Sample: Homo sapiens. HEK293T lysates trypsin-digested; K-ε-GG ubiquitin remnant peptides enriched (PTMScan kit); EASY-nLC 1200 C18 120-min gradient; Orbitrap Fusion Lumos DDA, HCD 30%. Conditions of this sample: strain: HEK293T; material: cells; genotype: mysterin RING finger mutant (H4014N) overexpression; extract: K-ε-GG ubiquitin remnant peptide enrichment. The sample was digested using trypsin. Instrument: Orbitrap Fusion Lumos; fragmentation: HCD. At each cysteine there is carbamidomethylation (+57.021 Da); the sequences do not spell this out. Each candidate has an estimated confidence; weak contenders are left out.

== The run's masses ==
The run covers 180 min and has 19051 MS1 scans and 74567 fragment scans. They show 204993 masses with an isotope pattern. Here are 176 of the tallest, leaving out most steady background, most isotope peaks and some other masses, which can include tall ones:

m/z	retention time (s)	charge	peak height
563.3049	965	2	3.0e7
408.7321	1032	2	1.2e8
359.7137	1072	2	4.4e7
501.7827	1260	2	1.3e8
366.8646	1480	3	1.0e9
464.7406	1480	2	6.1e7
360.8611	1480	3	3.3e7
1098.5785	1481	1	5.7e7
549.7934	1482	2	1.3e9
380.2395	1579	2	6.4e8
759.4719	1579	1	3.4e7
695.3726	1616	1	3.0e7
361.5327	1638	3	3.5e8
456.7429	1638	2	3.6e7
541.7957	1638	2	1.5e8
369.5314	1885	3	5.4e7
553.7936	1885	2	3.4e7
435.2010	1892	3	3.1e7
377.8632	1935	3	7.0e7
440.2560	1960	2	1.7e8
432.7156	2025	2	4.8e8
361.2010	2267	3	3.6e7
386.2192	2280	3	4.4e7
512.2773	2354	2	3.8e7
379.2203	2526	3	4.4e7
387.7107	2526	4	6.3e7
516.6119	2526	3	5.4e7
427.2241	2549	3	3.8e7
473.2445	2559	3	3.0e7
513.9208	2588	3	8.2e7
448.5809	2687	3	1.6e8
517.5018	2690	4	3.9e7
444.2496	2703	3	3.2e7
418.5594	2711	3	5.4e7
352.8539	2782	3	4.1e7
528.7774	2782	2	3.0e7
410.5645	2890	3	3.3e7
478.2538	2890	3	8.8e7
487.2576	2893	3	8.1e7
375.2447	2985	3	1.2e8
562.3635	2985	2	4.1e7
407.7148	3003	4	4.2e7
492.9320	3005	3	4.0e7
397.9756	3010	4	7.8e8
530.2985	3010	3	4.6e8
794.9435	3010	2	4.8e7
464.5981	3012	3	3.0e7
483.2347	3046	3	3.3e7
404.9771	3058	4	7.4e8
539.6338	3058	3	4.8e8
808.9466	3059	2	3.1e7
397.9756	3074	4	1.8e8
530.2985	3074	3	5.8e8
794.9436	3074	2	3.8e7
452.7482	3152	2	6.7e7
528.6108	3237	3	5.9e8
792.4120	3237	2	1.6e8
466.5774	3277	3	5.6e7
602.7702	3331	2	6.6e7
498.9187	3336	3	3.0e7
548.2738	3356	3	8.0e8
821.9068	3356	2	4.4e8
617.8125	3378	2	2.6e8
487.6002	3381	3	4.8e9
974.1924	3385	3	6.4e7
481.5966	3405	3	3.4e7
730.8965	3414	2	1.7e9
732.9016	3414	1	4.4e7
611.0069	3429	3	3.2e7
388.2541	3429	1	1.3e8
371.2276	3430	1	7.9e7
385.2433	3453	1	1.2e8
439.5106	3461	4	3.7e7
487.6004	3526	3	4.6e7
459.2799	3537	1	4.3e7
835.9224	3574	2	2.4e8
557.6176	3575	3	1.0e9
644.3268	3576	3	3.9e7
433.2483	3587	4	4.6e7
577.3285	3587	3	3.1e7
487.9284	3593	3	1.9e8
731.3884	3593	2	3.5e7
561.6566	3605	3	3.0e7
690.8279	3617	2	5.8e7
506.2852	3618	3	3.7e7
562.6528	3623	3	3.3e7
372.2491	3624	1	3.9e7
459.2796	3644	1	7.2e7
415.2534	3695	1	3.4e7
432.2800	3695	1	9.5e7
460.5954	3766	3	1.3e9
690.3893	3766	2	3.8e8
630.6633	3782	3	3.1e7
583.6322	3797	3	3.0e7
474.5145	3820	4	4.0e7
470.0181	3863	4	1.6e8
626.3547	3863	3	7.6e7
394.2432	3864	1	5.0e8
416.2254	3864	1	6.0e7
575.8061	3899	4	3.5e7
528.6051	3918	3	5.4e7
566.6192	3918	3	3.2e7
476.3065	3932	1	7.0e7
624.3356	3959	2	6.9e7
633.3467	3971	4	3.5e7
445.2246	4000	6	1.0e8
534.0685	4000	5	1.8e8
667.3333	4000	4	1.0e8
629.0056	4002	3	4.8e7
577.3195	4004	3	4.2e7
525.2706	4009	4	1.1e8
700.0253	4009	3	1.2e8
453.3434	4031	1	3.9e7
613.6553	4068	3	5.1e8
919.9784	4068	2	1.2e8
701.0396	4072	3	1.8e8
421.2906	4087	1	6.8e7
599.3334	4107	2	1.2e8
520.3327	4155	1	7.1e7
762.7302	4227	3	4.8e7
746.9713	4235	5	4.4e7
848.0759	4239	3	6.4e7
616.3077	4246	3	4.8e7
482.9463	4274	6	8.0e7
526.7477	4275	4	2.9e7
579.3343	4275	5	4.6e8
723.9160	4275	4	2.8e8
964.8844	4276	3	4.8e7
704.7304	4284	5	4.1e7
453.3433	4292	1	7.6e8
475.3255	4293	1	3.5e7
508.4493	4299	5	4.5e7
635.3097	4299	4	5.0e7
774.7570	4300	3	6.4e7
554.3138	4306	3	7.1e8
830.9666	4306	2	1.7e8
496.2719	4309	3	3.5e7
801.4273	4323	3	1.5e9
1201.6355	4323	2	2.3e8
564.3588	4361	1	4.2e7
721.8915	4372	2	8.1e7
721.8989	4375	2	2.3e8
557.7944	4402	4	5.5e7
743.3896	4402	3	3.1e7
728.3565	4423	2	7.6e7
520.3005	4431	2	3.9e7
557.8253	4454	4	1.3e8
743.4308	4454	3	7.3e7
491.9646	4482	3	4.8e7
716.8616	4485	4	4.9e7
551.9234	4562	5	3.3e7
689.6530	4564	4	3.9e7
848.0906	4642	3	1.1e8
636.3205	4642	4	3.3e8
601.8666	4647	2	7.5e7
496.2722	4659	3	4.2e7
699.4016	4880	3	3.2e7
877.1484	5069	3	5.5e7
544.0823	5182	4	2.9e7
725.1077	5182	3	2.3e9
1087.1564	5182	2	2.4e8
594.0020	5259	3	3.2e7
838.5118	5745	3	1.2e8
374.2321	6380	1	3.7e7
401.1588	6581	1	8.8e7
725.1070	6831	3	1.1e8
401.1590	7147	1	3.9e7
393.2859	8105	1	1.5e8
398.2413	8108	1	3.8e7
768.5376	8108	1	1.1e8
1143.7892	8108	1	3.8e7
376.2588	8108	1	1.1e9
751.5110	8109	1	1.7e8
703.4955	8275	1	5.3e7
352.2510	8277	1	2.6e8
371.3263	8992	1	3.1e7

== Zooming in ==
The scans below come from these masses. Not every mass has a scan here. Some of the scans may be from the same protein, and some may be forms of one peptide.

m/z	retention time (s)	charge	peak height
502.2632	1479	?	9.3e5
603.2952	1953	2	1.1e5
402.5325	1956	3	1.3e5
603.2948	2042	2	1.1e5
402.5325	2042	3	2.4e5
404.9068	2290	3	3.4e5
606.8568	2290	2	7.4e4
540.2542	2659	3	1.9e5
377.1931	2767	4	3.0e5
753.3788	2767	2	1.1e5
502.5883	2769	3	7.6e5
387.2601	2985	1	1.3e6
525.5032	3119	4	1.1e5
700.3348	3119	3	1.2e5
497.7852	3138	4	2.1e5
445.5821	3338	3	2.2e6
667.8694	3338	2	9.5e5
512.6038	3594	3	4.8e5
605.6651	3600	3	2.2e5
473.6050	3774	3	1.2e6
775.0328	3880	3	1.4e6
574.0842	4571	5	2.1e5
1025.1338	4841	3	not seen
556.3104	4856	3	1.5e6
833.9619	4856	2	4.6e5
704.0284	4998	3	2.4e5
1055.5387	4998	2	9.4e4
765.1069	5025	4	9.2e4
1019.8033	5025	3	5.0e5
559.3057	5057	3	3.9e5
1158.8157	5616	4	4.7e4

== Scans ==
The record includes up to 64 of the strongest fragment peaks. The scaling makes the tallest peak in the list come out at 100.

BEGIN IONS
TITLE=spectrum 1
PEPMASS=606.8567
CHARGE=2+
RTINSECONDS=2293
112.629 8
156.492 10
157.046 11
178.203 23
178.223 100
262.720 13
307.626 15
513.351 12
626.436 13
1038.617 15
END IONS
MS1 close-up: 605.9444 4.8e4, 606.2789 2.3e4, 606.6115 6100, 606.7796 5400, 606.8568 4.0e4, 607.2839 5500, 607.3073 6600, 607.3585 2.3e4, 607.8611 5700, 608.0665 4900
Assignments: 513.35 (y(4)), 626.44 (y(5) +I)
Proposed sequence: DQTK(+114.04)IPIKR, 90%
Protein: Melanoma-associated antigen D2 (MAGED2, Q9UNF1) (or a close relative)

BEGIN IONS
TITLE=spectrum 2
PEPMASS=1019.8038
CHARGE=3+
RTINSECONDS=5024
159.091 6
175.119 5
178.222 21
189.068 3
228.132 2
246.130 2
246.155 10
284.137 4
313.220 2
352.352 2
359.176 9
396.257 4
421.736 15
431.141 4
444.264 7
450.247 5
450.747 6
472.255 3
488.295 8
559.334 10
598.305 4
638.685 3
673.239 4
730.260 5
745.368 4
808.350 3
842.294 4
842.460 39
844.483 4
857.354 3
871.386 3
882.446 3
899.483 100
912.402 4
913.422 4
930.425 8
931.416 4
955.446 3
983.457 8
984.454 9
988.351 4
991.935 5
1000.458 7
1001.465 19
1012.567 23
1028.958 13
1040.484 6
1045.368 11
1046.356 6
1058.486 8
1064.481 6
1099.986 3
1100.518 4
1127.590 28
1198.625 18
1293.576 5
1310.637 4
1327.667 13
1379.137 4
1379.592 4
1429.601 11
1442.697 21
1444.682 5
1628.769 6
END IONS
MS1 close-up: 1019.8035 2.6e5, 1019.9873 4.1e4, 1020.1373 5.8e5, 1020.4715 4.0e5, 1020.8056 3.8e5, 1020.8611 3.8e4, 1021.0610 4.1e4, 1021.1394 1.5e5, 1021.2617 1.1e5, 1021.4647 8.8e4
Assignments: 175.12 (y(1) +R), 246.16 (y(2) +A), 488.30 (y(3) +K(+114.04)), 559.33 (y(4) +A), 842.46 (y(6) +PW), 421.74 (y(6)++), 899.48 (y(7) +G), 450.25 (y(7)++), 1012.57 (y(8) +I), 1127.59 (y(9) +D), 1198.63 (y(10) +A), 1327.67 (y(11) +E), 1442.70 (y(12) +D), 1628.77 (y(13) +W), 1000.46 (y(16)++ +PCN), 1028.96 (y(17)++ +G), 1064.48 (y(18)++ +A), 1099.99 (y(19)++ +A), 1293.58 (y(23)++), 189.07 (b(2) +MG), 359.18 (b(4) +IG), 472.26 (b(5) +L), 745.37 (b(8) +GSE), 930.43 (b(10) +NA), 1001.47 (b(11) +A), 1058.49 (b(12) +G), 1429.60 (b(15) +PCN), 882.45 (y(7)-NH3), 1310.64 (y(11)-NH3), 991.94 (y(16)-NH3++), 284.14 (b(3)-H2O), 598.31 (b(7)-H2O), 913.42 (b(10)-NH3), 983.46 (b(11)-H2O), 984.45 (b(11)-NH3), 1040.48 (b(12)-H2O), 444.26 (a(5)), 228.13 (int. GIG), 431.14 (int. DEAD), 673.24 (int. PCNWD), 159.09 (immonium W)
Proposed sequence: MGIGLGSENAAGPCNWDEADIGPWAK(+114.04)AR, 99%
Protein: Melanoma-associated antigen D2 (MAGED2, Q9UNF1)

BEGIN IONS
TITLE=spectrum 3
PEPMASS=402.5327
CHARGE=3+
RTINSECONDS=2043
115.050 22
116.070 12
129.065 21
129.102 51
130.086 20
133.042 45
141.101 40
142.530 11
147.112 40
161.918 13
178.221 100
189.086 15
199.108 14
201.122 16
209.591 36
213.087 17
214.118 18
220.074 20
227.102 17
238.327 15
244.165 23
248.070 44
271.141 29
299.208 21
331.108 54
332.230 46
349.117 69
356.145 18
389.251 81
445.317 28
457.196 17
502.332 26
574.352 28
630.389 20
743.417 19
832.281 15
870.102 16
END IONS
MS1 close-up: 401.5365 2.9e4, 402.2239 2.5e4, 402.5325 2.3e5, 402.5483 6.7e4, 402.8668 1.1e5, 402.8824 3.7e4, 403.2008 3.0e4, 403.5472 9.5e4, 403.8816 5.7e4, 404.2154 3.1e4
Assignments: 147.11 (y(1) +K), 389.25 (y(2) +K(+114.04)), 502.33 (y(3) +I), 248.07 (b(2) +CS), 349.12 (b(3) +T), 129.10 (y(1)-H2O), 130.09 (y(1)-NH3), 331.11 (b(3)-H2O), 133.04 (a(1)), 220.07 (a(2)), 356.15 (int. PEE)
Proposed sequence: CSTPEEIK(+114.04)K, 99%
Protein: Destrin (DSTN, P60981)

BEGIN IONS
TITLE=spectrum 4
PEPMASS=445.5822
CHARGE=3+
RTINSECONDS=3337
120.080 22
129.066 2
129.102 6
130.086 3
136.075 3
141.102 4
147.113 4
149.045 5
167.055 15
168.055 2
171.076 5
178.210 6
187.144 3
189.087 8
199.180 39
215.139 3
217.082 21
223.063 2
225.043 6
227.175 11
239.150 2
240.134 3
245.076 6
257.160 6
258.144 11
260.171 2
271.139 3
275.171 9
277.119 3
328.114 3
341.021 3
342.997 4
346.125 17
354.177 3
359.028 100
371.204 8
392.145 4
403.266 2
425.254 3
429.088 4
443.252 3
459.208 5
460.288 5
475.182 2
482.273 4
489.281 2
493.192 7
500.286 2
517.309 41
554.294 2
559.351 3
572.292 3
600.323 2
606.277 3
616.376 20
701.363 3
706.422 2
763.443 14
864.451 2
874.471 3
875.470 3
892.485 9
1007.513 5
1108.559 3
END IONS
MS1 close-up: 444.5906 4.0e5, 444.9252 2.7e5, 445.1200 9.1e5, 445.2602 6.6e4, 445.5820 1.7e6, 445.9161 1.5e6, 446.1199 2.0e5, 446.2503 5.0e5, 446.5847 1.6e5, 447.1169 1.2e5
Assignments: 147.11 (y(1) +K), 275.17 (y(2) +Q), 517.31 (y(3) +K(+114.04)), 616.38 (y(4) +V), 763.44 (y(5) +F), 892.49 (y(6) +E), 1007.51 (y(7) +D), 1108.56 (y(8) +T), 227.18 (b(2) +LI), 443.25 (b(4) +TD), 572.29 (b(5) +E), 129.10 (y(1)-H2O), 130.09 (y(1)-NH3), 257.16 (y(2)-H2O), 258.14 (y(2)-NH3), 500.29 (y(3)-NH3), 874.47 (y(6)-H2O), 199.18 (a(2)), 187.14 (int. IT-CO), 189.09 (int. TD-CO), 215.14 (int. IT), 217.08 (int. TD), 245.08 (int. DE), 277.12 (int. EF), 328.11 (int. TDE-H2O), 346.13 (int. TDE), 371.20 (int. K(+114.04)Q), 392.15 (int. DEF), 459.21 (int. ITDE), 489.28 (int. FVK(+114.04)), 493.19 (int. TDEF), 120.08 (immonium F)
Proposed sequence: LITDEFVK(+114.04)QK, 99%
Protein: Melanoma-associated antigen D2 (MAGED2, Q9UNF1) (or a close relative)

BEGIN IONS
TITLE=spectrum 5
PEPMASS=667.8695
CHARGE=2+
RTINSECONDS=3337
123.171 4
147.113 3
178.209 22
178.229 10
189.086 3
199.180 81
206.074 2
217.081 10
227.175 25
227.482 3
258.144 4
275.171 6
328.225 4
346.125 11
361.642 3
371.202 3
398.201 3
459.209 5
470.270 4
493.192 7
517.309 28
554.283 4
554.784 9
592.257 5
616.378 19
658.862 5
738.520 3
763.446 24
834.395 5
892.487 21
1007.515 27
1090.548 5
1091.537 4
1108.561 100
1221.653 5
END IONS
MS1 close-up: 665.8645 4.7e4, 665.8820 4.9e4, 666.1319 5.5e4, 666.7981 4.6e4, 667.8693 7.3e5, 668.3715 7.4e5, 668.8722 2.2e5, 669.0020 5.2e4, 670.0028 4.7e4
Same neutral mass as scan 4, in a different charge state and at about the same time. Recurring here: scan 4's y(1), y(2), y(3), y(4), y(5), y(6), y(7) and y(8).
Assignments: 147.11 (y(1) +K), 275.17 (y(2) +Q), 517.31 (y(3) +K(+114.04)), 616.38 (y(4) +V), 763.45 (y(5) +F), 892.49 (y(6) +E), 1007.52 (y(7) +D), 1108.56 (y(8) +T), 554.78 (y(8)++), 1221.65 (y(9) +I), 227.18 (b(2) +LI), 328.23 (b(3) +T), 258.14 (y(2)-NH3), 1090.55 (y(8)-H2O), 1091.54 (y(8)-NH3), 554.28 (b(5)-H2O), 199.18 (a(2)), 658.86 (p-H2O++), 189.09 (int. TD-CO), 217.08 (int. TD), 346.13 (int. TDE), 371.20 (int. K(+114.04)Q), 459.21 (int. ITDE), 470.27 (int. VK(+114.04)Q), 493.19 (int. TDEF)
Proposed sequence: LITDEFVK(+114.04)QK, 99%
Protein: Melanoma-associated antigen D2 (MAGED2, Q9UNF1) (or a close relative)

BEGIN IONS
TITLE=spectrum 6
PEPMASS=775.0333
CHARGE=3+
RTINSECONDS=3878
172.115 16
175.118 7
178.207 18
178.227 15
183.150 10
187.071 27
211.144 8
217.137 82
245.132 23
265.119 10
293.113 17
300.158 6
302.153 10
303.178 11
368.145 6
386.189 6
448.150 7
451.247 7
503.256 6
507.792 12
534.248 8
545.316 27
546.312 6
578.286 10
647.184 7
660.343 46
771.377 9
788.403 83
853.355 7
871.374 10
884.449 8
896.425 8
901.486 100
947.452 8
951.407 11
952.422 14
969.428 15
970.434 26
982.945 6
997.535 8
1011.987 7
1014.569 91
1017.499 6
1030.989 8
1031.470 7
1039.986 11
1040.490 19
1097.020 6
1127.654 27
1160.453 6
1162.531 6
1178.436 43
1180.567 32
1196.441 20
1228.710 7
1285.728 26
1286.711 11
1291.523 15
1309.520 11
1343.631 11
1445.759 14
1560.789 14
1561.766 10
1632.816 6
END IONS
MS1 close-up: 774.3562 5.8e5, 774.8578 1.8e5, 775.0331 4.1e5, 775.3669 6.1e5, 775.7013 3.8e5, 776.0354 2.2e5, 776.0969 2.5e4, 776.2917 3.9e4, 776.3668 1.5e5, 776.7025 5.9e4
Assignments: 175.12 (y(1) +R), 303.18 (y(2) +Q), 545.32 (y(3) +K(+114.04)), 660.34 (y(4) +D), 788.40 (y(5) +Q), 901.49 (y(6) +L), 451.25 (y(6)++), 1014.57 (y(7) +L), 507.79 (y(7)++), 1127.65 (y(8) +I), 1228.71 (y(9) +T), 1285.73 (y(10) +G), 1445.76 (y(11) +C), 1560.79 (y(12) +D), 896.43 (y(14)++ +CA), 1039.99 (y(17)++ +GET), 245.13 (b(2) +ML), 302.15 (b(3) +G), 1196.44 (b(11)), 1309.52 (b(12) +I), 771.38 (y(5)-NH3), 386.19 (y(5)-NH3++), 884.45 (y(6)-NH3), 997.54 (y(7)-NH3), 1030.99 (y(17)-H2O++), 1031.47 (y(17)-NH3++), 1178.44 (b(11)-H2O), 1291.52 (b(12)-H2O), 217.14 (a(2)), 187.07 (int. GE), 300.16 (int. LGE), 448.15 (int. GETC), 1040.49 (y(17)++ isotope)
Proposed sequence: MLGETCADCGTILLQDK(+114.04)QR, 99%
Protein: Protein ZNRD2 (ZNRD2, O60232)

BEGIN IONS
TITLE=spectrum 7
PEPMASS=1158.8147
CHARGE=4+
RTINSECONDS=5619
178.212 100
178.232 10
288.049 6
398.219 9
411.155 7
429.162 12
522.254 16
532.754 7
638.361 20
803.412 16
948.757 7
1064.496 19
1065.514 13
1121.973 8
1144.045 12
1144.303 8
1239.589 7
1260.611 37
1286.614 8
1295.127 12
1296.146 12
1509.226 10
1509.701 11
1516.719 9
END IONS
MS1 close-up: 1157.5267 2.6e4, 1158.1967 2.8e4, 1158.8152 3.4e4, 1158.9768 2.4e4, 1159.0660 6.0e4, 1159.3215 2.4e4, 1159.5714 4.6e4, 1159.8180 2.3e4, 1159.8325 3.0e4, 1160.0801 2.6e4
Assignments: 522.25 (y(4)), 1064.50 (y(9)), 532.75 (y(9)++), 1260.61 (y(11) +PV), 638.36 (b(6)), 1295.13 (b(22)++), 1509.23 (b(26)++), 1144.05 (y(20)-H2O++), 1286.61 (b(22)-NH3++), 429.16 (int. PESD)
Proposed sequence: ERPAAIPIEIK(+114.04)SIDDTSNFDDFPESDILQPVPNTTEPDYK at M+1, 60%
Protein: Serine/threonine-protein kinase 38-like (STK38L, Q9Y2H1), if the peptide is right

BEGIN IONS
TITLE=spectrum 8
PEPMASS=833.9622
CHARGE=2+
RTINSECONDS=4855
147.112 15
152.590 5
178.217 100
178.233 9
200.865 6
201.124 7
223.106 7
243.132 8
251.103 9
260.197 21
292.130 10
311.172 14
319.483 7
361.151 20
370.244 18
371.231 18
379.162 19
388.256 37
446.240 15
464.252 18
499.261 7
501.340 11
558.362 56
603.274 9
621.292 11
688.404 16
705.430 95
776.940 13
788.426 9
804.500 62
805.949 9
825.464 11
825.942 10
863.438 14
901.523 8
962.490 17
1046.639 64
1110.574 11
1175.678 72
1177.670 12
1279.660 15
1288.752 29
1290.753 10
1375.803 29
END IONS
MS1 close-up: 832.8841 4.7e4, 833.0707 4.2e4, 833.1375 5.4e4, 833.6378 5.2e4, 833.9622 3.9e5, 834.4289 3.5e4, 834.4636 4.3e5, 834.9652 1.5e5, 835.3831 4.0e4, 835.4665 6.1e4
Assignments: 147.11 (y(1) +K), 260.20 (y(2) +L), 388.26 (y(3) +Q), 501.34 (y(4) +I), 558.36 (y(5) +G), 705.43 (y(6) +F), 804.50 (y(7) +V), 1046.64 (y(8) +K(+114.04)), 1175.68 (y(9) +E), 1288.75 (y(10) +L), 1375.80 (y(11) +S), 688.40 (y(11)++), 292.13 (b(3) +AGY), 379.16 (b(4) +S), 621.29 (b(6) +LE), 863.44 (b(7) +K(+114.04)), 962.49 (b(8) +V), 1279.66 (b(11) +FGI), 370.24 (y(3)-H2O), 371.23 (y(3)-NH3), 361.15 (b(4)-H2O), 603.27 (b(6)-H2O), 201.12 (int. SL), 223.11 (int. YS-CO), 251.10 (int. YS), 446.24 (int. FGIQ)
Proposed sequence: AGYSLEK(+114.04)VFGIQLK, 99%
Protein: Melanoma-associated antigen D2 (MAGED2, Q9UNF1)

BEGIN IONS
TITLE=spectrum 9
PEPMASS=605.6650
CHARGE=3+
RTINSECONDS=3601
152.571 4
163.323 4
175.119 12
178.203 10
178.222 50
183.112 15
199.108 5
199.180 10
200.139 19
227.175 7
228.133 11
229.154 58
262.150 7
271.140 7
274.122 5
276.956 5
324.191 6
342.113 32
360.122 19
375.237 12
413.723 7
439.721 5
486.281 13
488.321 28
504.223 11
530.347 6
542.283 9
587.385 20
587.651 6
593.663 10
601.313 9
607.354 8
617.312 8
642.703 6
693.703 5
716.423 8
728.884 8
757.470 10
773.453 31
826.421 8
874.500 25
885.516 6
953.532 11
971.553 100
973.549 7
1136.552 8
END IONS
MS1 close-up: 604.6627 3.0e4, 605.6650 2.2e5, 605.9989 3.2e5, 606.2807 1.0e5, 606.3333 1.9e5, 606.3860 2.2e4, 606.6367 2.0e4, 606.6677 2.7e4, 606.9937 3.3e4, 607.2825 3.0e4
Assignments: 175.12 (y(1) +R), 262.15 (y(2) +S), 375.24 (y(3) +L), 488.32 (y(4) +L), 587.39 (y(5) +V), 716.42 (y(6) +E), 773.45 (y(7) +G), 874.50 (y(8) +T), 971.55 (y(9) +P), 486.28 (y(9)++), 607.35 (y(10)++ +K(+114.04)), 228.13 (b(2) +QV), 953.53 (y(9)-H2O), 728.88 (y(12)-H2O++), 324.19 (b(3)-NH3), 826.42 (b(6)-H2O), 413.72 (b(6)-H2O++), 200.14 (a(2)), 199.11 (int. PT), 199.18 (int. LL-CO), 227.18 (int. LL), 274.12 (int. LC), 504.22 (int. CTK(+114.04)), 617.31 (int. LCTK(+114.04))
Proposed sequence: QVLCTK(+114.04)PTGEVLLSR, 99%
Protein: BBSome complex assembly protein BBS10 (BBS10, Q8TAM1)

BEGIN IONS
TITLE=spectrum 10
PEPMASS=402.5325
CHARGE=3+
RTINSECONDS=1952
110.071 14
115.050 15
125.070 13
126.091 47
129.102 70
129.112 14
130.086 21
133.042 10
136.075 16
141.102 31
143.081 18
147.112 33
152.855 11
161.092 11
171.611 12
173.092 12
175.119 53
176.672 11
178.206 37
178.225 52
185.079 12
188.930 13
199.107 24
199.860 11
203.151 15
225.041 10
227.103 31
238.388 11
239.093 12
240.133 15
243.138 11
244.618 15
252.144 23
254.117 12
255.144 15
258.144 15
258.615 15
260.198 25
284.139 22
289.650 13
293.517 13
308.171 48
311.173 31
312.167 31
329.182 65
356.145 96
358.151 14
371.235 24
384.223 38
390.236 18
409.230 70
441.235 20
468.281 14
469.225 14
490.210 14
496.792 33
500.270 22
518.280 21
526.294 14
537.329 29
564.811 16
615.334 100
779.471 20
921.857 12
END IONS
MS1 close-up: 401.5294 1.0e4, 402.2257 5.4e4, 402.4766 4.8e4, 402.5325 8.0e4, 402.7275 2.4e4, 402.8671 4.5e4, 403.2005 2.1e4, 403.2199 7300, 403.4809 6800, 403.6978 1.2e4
Assignments: 147.11 (y(1) +K), 260.20 (y(2) +I), 518.28 (y(4) +EE), 615.33 (y(5) +P), 308.17 (y(5)++), 490.21 (b(3) +K(+114.04)CS), 129.10 (y(1)-H2O), 130.09 (y(1)-NH3), 371.24 (y(3)-H2O), 500.27 (y(4)-H2O), 133.04 (immonium C(cam))
Proposed sequence: K(+114.04)CSTPEEIK, 98%
Protein: Destrin (DSTN, P60981)

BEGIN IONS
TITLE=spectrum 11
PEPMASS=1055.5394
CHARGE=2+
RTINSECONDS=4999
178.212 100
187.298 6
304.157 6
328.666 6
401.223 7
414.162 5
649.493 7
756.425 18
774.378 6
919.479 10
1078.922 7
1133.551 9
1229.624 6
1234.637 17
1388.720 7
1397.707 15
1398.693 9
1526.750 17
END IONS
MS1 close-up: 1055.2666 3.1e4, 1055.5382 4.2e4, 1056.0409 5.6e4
Assignments: 304.16 (y(2) +ER), 756.43 (y(6)), 919.48 (y(7) +Y), 1234.64 (y(10) +TDV), 1397.71 (y(11) +Y), 1526.75 (y(12) +E)
Proposed sequence: DIIK(+114.04)EYTDVYPEIIER, 90%
Protein: Melanoma-associated antigen D2 (MAGED2, Q9UNF1)

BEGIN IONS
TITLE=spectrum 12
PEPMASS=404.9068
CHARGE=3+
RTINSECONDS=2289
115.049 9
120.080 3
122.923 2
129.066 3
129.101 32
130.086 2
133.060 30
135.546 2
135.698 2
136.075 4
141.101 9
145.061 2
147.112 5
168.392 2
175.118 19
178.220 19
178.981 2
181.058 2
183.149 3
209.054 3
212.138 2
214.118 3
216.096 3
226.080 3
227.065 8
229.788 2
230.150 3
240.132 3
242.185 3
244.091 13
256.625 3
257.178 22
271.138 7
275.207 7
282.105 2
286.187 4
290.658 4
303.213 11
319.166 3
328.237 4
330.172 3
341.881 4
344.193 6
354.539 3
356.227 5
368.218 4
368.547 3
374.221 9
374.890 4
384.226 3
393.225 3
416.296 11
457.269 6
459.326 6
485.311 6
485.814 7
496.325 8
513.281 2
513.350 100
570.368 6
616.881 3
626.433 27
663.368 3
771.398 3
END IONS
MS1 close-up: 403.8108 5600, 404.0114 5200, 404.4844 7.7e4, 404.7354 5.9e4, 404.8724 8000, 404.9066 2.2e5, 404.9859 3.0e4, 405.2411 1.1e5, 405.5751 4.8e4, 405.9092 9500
Assignments: 175.12 (y(1) +R), 303.21 (y(2) +K), 416.30 (y(3) +I), 513.35 (y(4) +P), 257.18 (y(4)++), 626.43 (y(5) +I), 485.31 (y(7)++ +TK(+114.04)), 244.09 (b(2) +DQ), 286.19 (y(2)-NH3), 496.33 (y(4)-NH3), 226.08 (b(2)-H2O), 227.07 (b(2)-NH3), 216.10 (a(2)), 242.19 (int. IK), 344.19 (int. TK(+114.04)), 356.23 (int. K(+114.04)I), 485.81 (y(7)++ isotope)
Proposed sequence: DQTK(+114.04)IPIKR, 99%
Protein: Melanoma-associated antigen D2 (MAGED2, Q9UNF1) (or a close relative)

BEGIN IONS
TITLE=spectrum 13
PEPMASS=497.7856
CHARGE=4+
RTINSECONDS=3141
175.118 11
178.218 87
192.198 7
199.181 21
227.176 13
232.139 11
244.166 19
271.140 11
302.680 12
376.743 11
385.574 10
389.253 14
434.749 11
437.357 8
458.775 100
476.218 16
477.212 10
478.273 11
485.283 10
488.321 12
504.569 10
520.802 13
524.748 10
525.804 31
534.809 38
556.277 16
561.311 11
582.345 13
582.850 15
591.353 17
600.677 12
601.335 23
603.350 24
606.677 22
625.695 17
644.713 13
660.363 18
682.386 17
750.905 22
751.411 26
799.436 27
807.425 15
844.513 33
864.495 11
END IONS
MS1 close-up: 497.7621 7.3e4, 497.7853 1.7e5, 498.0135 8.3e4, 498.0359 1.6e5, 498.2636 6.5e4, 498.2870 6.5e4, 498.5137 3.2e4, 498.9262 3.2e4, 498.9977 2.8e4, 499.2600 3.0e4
Assignments: 389.25 (y(2) +K(+114.04)K), 488.32 (y(3) +V), 603.35 (y(4) +D), 660.36 (y(5) +G), 807.43 (y(6) +F), 606.68 (y(15)+++), 625.70 (y(16)+++ +G), 844.51 (b(8)), 534.81 (b(10)++ +HS), 591.35 (b(11)++ +L), 750.91 (b(14)++ +FGD), 525.80 (b(10)-H2O++), 582.35 (b(11)-H2O++), 582.85 (b(11)-H2O++ isotope), 751.41 (b(14)++ isotope)
Proposed sequence: LGLRPGIHHSLFGDVK(+114.04)K, 55% or LGLRPGIHHSLFGDVKK(+114.04), 40%
Same sequence; the site is what is uncertain.
Protein: Melanoma-associated antigen D2 (MAGED2, Q9UNF1)

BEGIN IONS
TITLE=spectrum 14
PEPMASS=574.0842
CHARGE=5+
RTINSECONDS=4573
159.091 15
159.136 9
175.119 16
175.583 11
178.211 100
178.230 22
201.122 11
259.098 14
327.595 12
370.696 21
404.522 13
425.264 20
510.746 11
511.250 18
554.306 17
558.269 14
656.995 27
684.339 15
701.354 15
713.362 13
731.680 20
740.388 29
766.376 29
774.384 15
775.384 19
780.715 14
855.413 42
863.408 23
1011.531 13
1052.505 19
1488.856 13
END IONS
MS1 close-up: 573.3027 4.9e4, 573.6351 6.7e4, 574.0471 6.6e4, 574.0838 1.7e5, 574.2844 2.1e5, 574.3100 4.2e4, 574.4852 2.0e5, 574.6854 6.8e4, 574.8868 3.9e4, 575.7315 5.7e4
Assignments: 175.12 (y(1) +R), 425.26 (y(3) +HI), 554.31 (y(4) +E), 740.39 (y(5) +W), 370.70 (y(5)++), 855.41 (y(6) +D), 766.38 (y(12)++), 511.25 (y(12)+++), 863.41 (y(14)++ +GH), 159.09 (immonium W)
Proposed sequence: IGNSGVEEIK(+114.04)GHPFFEGVDWEHIR, 90%
Protein: Serine/threonine-protein kinase 38-like (STK38L, Q9Y2H1)

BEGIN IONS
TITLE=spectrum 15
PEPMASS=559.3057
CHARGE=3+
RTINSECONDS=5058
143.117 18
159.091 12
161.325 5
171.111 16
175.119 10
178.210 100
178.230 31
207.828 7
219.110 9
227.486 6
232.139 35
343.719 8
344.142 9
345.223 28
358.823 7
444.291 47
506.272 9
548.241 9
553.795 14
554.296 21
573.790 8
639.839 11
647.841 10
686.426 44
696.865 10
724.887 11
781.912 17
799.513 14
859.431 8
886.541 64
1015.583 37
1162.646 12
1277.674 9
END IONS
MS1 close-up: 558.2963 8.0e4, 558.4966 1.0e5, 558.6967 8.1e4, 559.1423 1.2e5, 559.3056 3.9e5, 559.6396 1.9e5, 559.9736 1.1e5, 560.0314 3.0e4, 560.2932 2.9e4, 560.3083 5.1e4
Assignments: 175.12 (y(1) +R), 232.14 (y(2) +G), 345.22 (y(3) +I), 444.29 (y(4) +V), 686.43 (y(5) +K(+114.04)), 343.72 (y(5)++), 799.51 (y(6) +L), 886.54 (y(7) +S), 1015.58 (y(8) +E), 1162.65 (y(9) +F), 1277.67 (y(10) +D), 696.87 (y(11)++ +D), 781.91 (y(13)++ +GL), 171.11 (b(2) +LG), 143.12 (a(2)), 344.14 (int. LDD)
Proposed sequence: LGLDDFESLK(+114.04)VIGR, 99%
Protein: Serine/threonine-protein kinase 38-like (STK38L, Q9Y2H1)

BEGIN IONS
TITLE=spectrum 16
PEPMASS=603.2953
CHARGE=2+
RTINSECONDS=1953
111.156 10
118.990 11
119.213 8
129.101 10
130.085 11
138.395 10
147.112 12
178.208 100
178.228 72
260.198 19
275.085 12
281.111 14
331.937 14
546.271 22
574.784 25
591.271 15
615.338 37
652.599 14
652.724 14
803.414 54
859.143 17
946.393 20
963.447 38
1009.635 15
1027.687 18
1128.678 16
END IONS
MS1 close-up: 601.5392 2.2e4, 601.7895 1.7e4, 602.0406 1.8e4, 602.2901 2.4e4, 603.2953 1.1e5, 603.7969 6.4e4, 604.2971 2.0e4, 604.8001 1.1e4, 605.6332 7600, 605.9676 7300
Same neutral mass as scan 10, in a different charge state and at about the same time. The peaks in common include scan 10's y(1), y(2) and y(5).
Assignments: 147.11 (y(1) +K), 260.20 (y(2) +I), 615.34 (y(5) +PEE), 803.41 (y(7) +ST), 963.45 (y(8) +C), 946.39 (b(7)), 129.10 (y(1)-H2O), 130.09 (y(1)-NH3)
Proposed sequence: K(+114.04)CSTPEEIK, 99%
Protein: Destrin (DSTN, P60981)

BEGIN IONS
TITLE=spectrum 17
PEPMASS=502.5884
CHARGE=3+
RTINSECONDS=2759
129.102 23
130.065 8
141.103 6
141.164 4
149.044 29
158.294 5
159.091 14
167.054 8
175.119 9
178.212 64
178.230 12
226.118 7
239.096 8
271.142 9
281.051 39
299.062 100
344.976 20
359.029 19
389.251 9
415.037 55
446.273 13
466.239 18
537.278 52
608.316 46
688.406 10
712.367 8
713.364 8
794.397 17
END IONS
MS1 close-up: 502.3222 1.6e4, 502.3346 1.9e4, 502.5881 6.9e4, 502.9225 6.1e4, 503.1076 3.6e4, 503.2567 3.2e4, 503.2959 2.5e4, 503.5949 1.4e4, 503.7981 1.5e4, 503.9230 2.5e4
Assignments: 175.12 (y(1) +R), 466.24 (y(3) +QY), 537.28 (y(4) +A), 608.32 (y(5) +A), 794.40 (y(6) +W), 712.37 (b(5)), 226.12 (b(2)-H2O), 271.14 (int. AAQ), 159.09 (immonium W)
Proposed sequence: KDPK(+114.04)EWAAQYR, 90% or K(+114.04)DPKEWAAQYR, 5%
Same sequence; the site is what is uncertain.
Protein: Melanoma-associated antigen D2 (MAGED2, Q9UNF1)

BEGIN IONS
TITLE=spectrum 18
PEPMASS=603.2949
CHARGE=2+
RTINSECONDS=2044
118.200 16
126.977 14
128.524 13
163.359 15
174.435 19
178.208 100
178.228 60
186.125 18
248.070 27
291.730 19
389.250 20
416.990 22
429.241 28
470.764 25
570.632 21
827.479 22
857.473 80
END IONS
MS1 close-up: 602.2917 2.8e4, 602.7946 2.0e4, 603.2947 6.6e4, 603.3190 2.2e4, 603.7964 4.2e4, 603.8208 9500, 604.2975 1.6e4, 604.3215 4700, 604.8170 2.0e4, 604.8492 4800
Assignments: 389.25 (y(2) +K(+114.04)K), 857.47 (y(6)), 429.24 (y(6)++), 248.07 (b(2) +CS), 470.76 (y(7)-H2O++)
Proposed sequence: CSTPEEIK(+114.04)K, 75% or CSTPEEIKK(+114.04), 15%
Same sequence; the site is what is uncertain.
Protein: Destrin (DSTN, P60981)

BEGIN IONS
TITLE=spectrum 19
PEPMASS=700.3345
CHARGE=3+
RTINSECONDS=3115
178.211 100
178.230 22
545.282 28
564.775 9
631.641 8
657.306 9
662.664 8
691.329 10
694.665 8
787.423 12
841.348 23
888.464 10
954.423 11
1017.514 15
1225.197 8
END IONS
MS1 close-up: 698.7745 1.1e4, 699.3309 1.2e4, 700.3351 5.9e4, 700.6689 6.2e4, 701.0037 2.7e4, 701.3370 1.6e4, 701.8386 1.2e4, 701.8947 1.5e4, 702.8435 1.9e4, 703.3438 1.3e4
Assignments: 545.28 (y(6)), 787.42 (y(7) +K(+114.04)), 888.46 (y(8) +T), 1017.51 (y(9) +E), 841.35 (b(7)), 954.42 (b(8) +I), 564.78 (y(10)-NH3++), 694.67 (p-NH3+++)
Proposed sequence: TSHWEEAIQETK(+114.04)GGAANR, 90%
Protein: N-acylneuraminate-9-phosphatase (NANP, Q8TBE9)

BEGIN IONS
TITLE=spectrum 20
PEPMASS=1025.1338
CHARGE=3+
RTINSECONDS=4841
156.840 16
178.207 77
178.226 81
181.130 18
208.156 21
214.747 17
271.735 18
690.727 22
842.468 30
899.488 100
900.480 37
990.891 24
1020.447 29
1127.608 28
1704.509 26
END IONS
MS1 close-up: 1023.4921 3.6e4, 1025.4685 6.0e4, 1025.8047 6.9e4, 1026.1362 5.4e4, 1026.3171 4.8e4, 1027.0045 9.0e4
Compared with scan 2, this peptide measures about 15.99 Da heavier. The peaks in common include scan 2's y(6), y(7) and y(9).
Assignments: 842.47 (y(6)), 899.49 (y(7) +G), 1127.61 (y(9) +DI), 1020.45 (y(17)-NH3++)
Proposed sequence: M(+15.99)GIGLGSENAAGPCNWDEADIGPWAK(+114.04)AR, 60%
Protein: Melanoma-associated antigen D2 (MAGED2, Q9UNF1), if the peptide is right

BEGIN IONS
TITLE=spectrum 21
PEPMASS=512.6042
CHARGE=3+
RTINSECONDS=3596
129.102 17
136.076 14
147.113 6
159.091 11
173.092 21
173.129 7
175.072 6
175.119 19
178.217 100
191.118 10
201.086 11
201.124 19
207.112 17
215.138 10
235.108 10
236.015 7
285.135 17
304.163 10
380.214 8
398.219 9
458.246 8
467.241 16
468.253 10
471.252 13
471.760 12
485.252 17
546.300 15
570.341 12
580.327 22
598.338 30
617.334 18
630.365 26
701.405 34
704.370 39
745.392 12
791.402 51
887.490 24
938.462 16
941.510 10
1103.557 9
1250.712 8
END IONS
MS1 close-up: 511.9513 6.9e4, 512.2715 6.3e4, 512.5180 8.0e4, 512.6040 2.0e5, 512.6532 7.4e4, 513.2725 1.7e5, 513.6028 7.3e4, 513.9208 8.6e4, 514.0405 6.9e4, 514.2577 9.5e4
Assignments: 175.12 (y(1) +R), 304.16 (y(2) +E), 546.30 (y(3) +K(+114.04)), 617.33 (y(4) +A), 704.37 (y(5) +S), 791.40 (y(6) +S), 938.46 (y(7) +F), 285.14 (b(2) +HF), 398.22 (b(3) +L), 485.25 (b(4) +S), 598.34 (b(5) +I), 380.21 (b(3)-H2O), 467.24 (b(4)-H2O), 580.33 (b(5)-H2O), 570.34 (a(5)), 173.13 (int. LS-CO), 175.07 (int. SS), 201.12 (int. LS), 207.11 (int. FS-CO), 235.11 (int. FS)
Proposed sequence: HFLSIFSSAK(+114.04)ER, 99%
Protein: BBSome complex assembly protein BBS10 (BBS10, Q8TAM1)

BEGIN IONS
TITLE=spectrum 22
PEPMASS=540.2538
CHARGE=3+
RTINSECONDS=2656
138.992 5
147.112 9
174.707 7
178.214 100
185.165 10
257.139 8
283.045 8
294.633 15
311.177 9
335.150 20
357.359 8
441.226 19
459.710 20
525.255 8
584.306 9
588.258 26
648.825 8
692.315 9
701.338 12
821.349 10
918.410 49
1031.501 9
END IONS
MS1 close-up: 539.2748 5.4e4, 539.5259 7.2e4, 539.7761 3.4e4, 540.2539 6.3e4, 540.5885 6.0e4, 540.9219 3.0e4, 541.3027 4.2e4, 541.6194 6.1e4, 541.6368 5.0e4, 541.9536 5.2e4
Assignments: 335.15 (y(2) +CR), 692.32 (y(4) +K(+114.04)D), 821.35 (y(5) +E), 918.41 (y(6) +P), 459.71 (y(6)++), 1031.50 (y(7) +L), 441.23 (b(4)), 588.26 (b(5) +M(+15.99)), 294.63 (b(5)++), 701.34 (b(6) +L), 257.14 (a(2))
Proposed sequence: HFVGM(+15.99)LPEK(+114.04)DCR, 99%
Protein: Destrin (DSTN, P60981)

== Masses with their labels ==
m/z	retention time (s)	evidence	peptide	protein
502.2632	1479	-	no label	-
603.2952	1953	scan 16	K(+114.04)CSTPEEIK	DSTN
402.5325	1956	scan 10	K(+114.04)CSTPEEIK	DSTN
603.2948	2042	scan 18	CSTPEEIK(+114.04)K (site uncertain)	DSTN
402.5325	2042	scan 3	CSTPEEIK(+114.04)K	DSTN
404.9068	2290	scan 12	DQTK(+114.04)IPIKR	MAGED2 (or a close relative)
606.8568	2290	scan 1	DQTK(+114.04)IPIKR	MAGED2 (or a close relative)
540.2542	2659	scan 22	HFVGM(+15.99)LPEK(+114.04)DCR	DSTN
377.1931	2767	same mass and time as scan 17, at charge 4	KDPK(+114.04)EWAAQYR (site uncertain)	MAGED2
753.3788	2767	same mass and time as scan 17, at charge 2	KDPK(+114.04)EWAAQYR (site uncertain)	MAGED2
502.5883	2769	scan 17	KDPK(+114.04)EWAAQYR (site uncertain)	MAGED2
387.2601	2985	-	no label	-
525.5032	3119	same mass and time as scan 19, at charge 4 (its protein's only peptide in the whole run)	TSHWEEAIQETK(+114.04)GGAANR	NANP (rests on one peptide)
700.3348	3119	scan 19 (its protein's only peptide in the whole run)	TSHWEEAIQETK(+114.04)GGAANR	NANP (rests on one peptide)
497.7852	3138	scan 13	LGLRPGIHHSLFGDVK(+114.04)K (site uncertain)	MAGED2
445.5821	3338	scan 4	LITDEFVK(+114.04)QK	MAGED2 (or a close relative)
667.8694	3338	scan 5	LITDEFVK(+114.04)QK	MAGED2 (or a close relative)
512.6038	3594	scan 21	HFLSIFSSAK(+114.04)ER	BBS10
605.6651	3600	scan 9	QVLCTK(+114.04)PTGEVLLSR	BBS10
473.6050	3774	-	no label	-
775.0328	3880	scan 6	MLGETCADCGTILLQDK(+114.04)QR	ZNRD2
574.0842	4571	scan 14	IGNSGVEEIK(+114.04)GHPFFEGVDWEHIR	STK38L
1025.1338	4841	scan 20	M(+15.99)GIGLGSENAAGPCNWDEADIGPWAK(+114.04)AR (uncertain)	MAGED2, if the peptide is right
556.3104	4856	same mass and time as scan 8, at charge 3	AGYSLEK(+114.04)VFGIQLK	MAGED2
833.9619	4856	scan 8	AGYSLEK(+114.04)VFGIQLK	MAGED2
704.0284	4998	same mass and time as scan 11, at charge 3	DIIK(+114.04)EYTDVYPEIIER	MAGED2
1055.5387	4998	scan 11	DIIK(+114.04)EYTDVYPEIIER	MAGED2
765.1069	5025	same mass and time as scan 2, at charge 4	MGIGLGSENAAGPCNWDEADIGPWAK(+114.04)AR	MAGED2
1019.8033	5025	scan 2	MGIGLGSENAAGPCNWDEADIGPWAK(+114.04)AR	MAGED2
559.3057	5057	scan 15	LGLDDFESLK(+114.04)VIGR	STK38L
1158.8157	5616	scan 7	ERPAAIPIEIK(+114.04)SIDDTSNFDDFPESDILQPVPNTTEPDYK at M+1 (uncertain)	STK38L, if the peptide is right

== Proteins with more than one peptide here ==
- Scans 1, 2, 4, 5, 8, 11, 12, 13 and 17: 7 peptides of Melanoma-associated antigen D2 (MAGED2, Q9UNF1). These scans cover residues 294-302, 308-337, 398-424, 466-476 and 503-530 of its 606 residues. 2 of the peptides could also come from a close relative. Scan 20 may belong here too.
- Scans 3, 10, 16, 18 and 22: 3 peptides of Destrin (DSTN, P60981). These scans cover residues 22-31 and 70-81 of its 165 residues.
- Scans 9 and 21: 2 peptides of BBSome complex assembly protein BBS10 (BBS10, Q8TAM1). These scans cover residues 35-49 and 152-163 of its 723 residues.
- Scans 14 and 15: 2 peptides of Serine/threonine-protein kinase 38-like (STK38L, Q9Y2H1). These scans cover residues 85-98 and 369-392 of its 464 residues. Scan 7 may belong here too.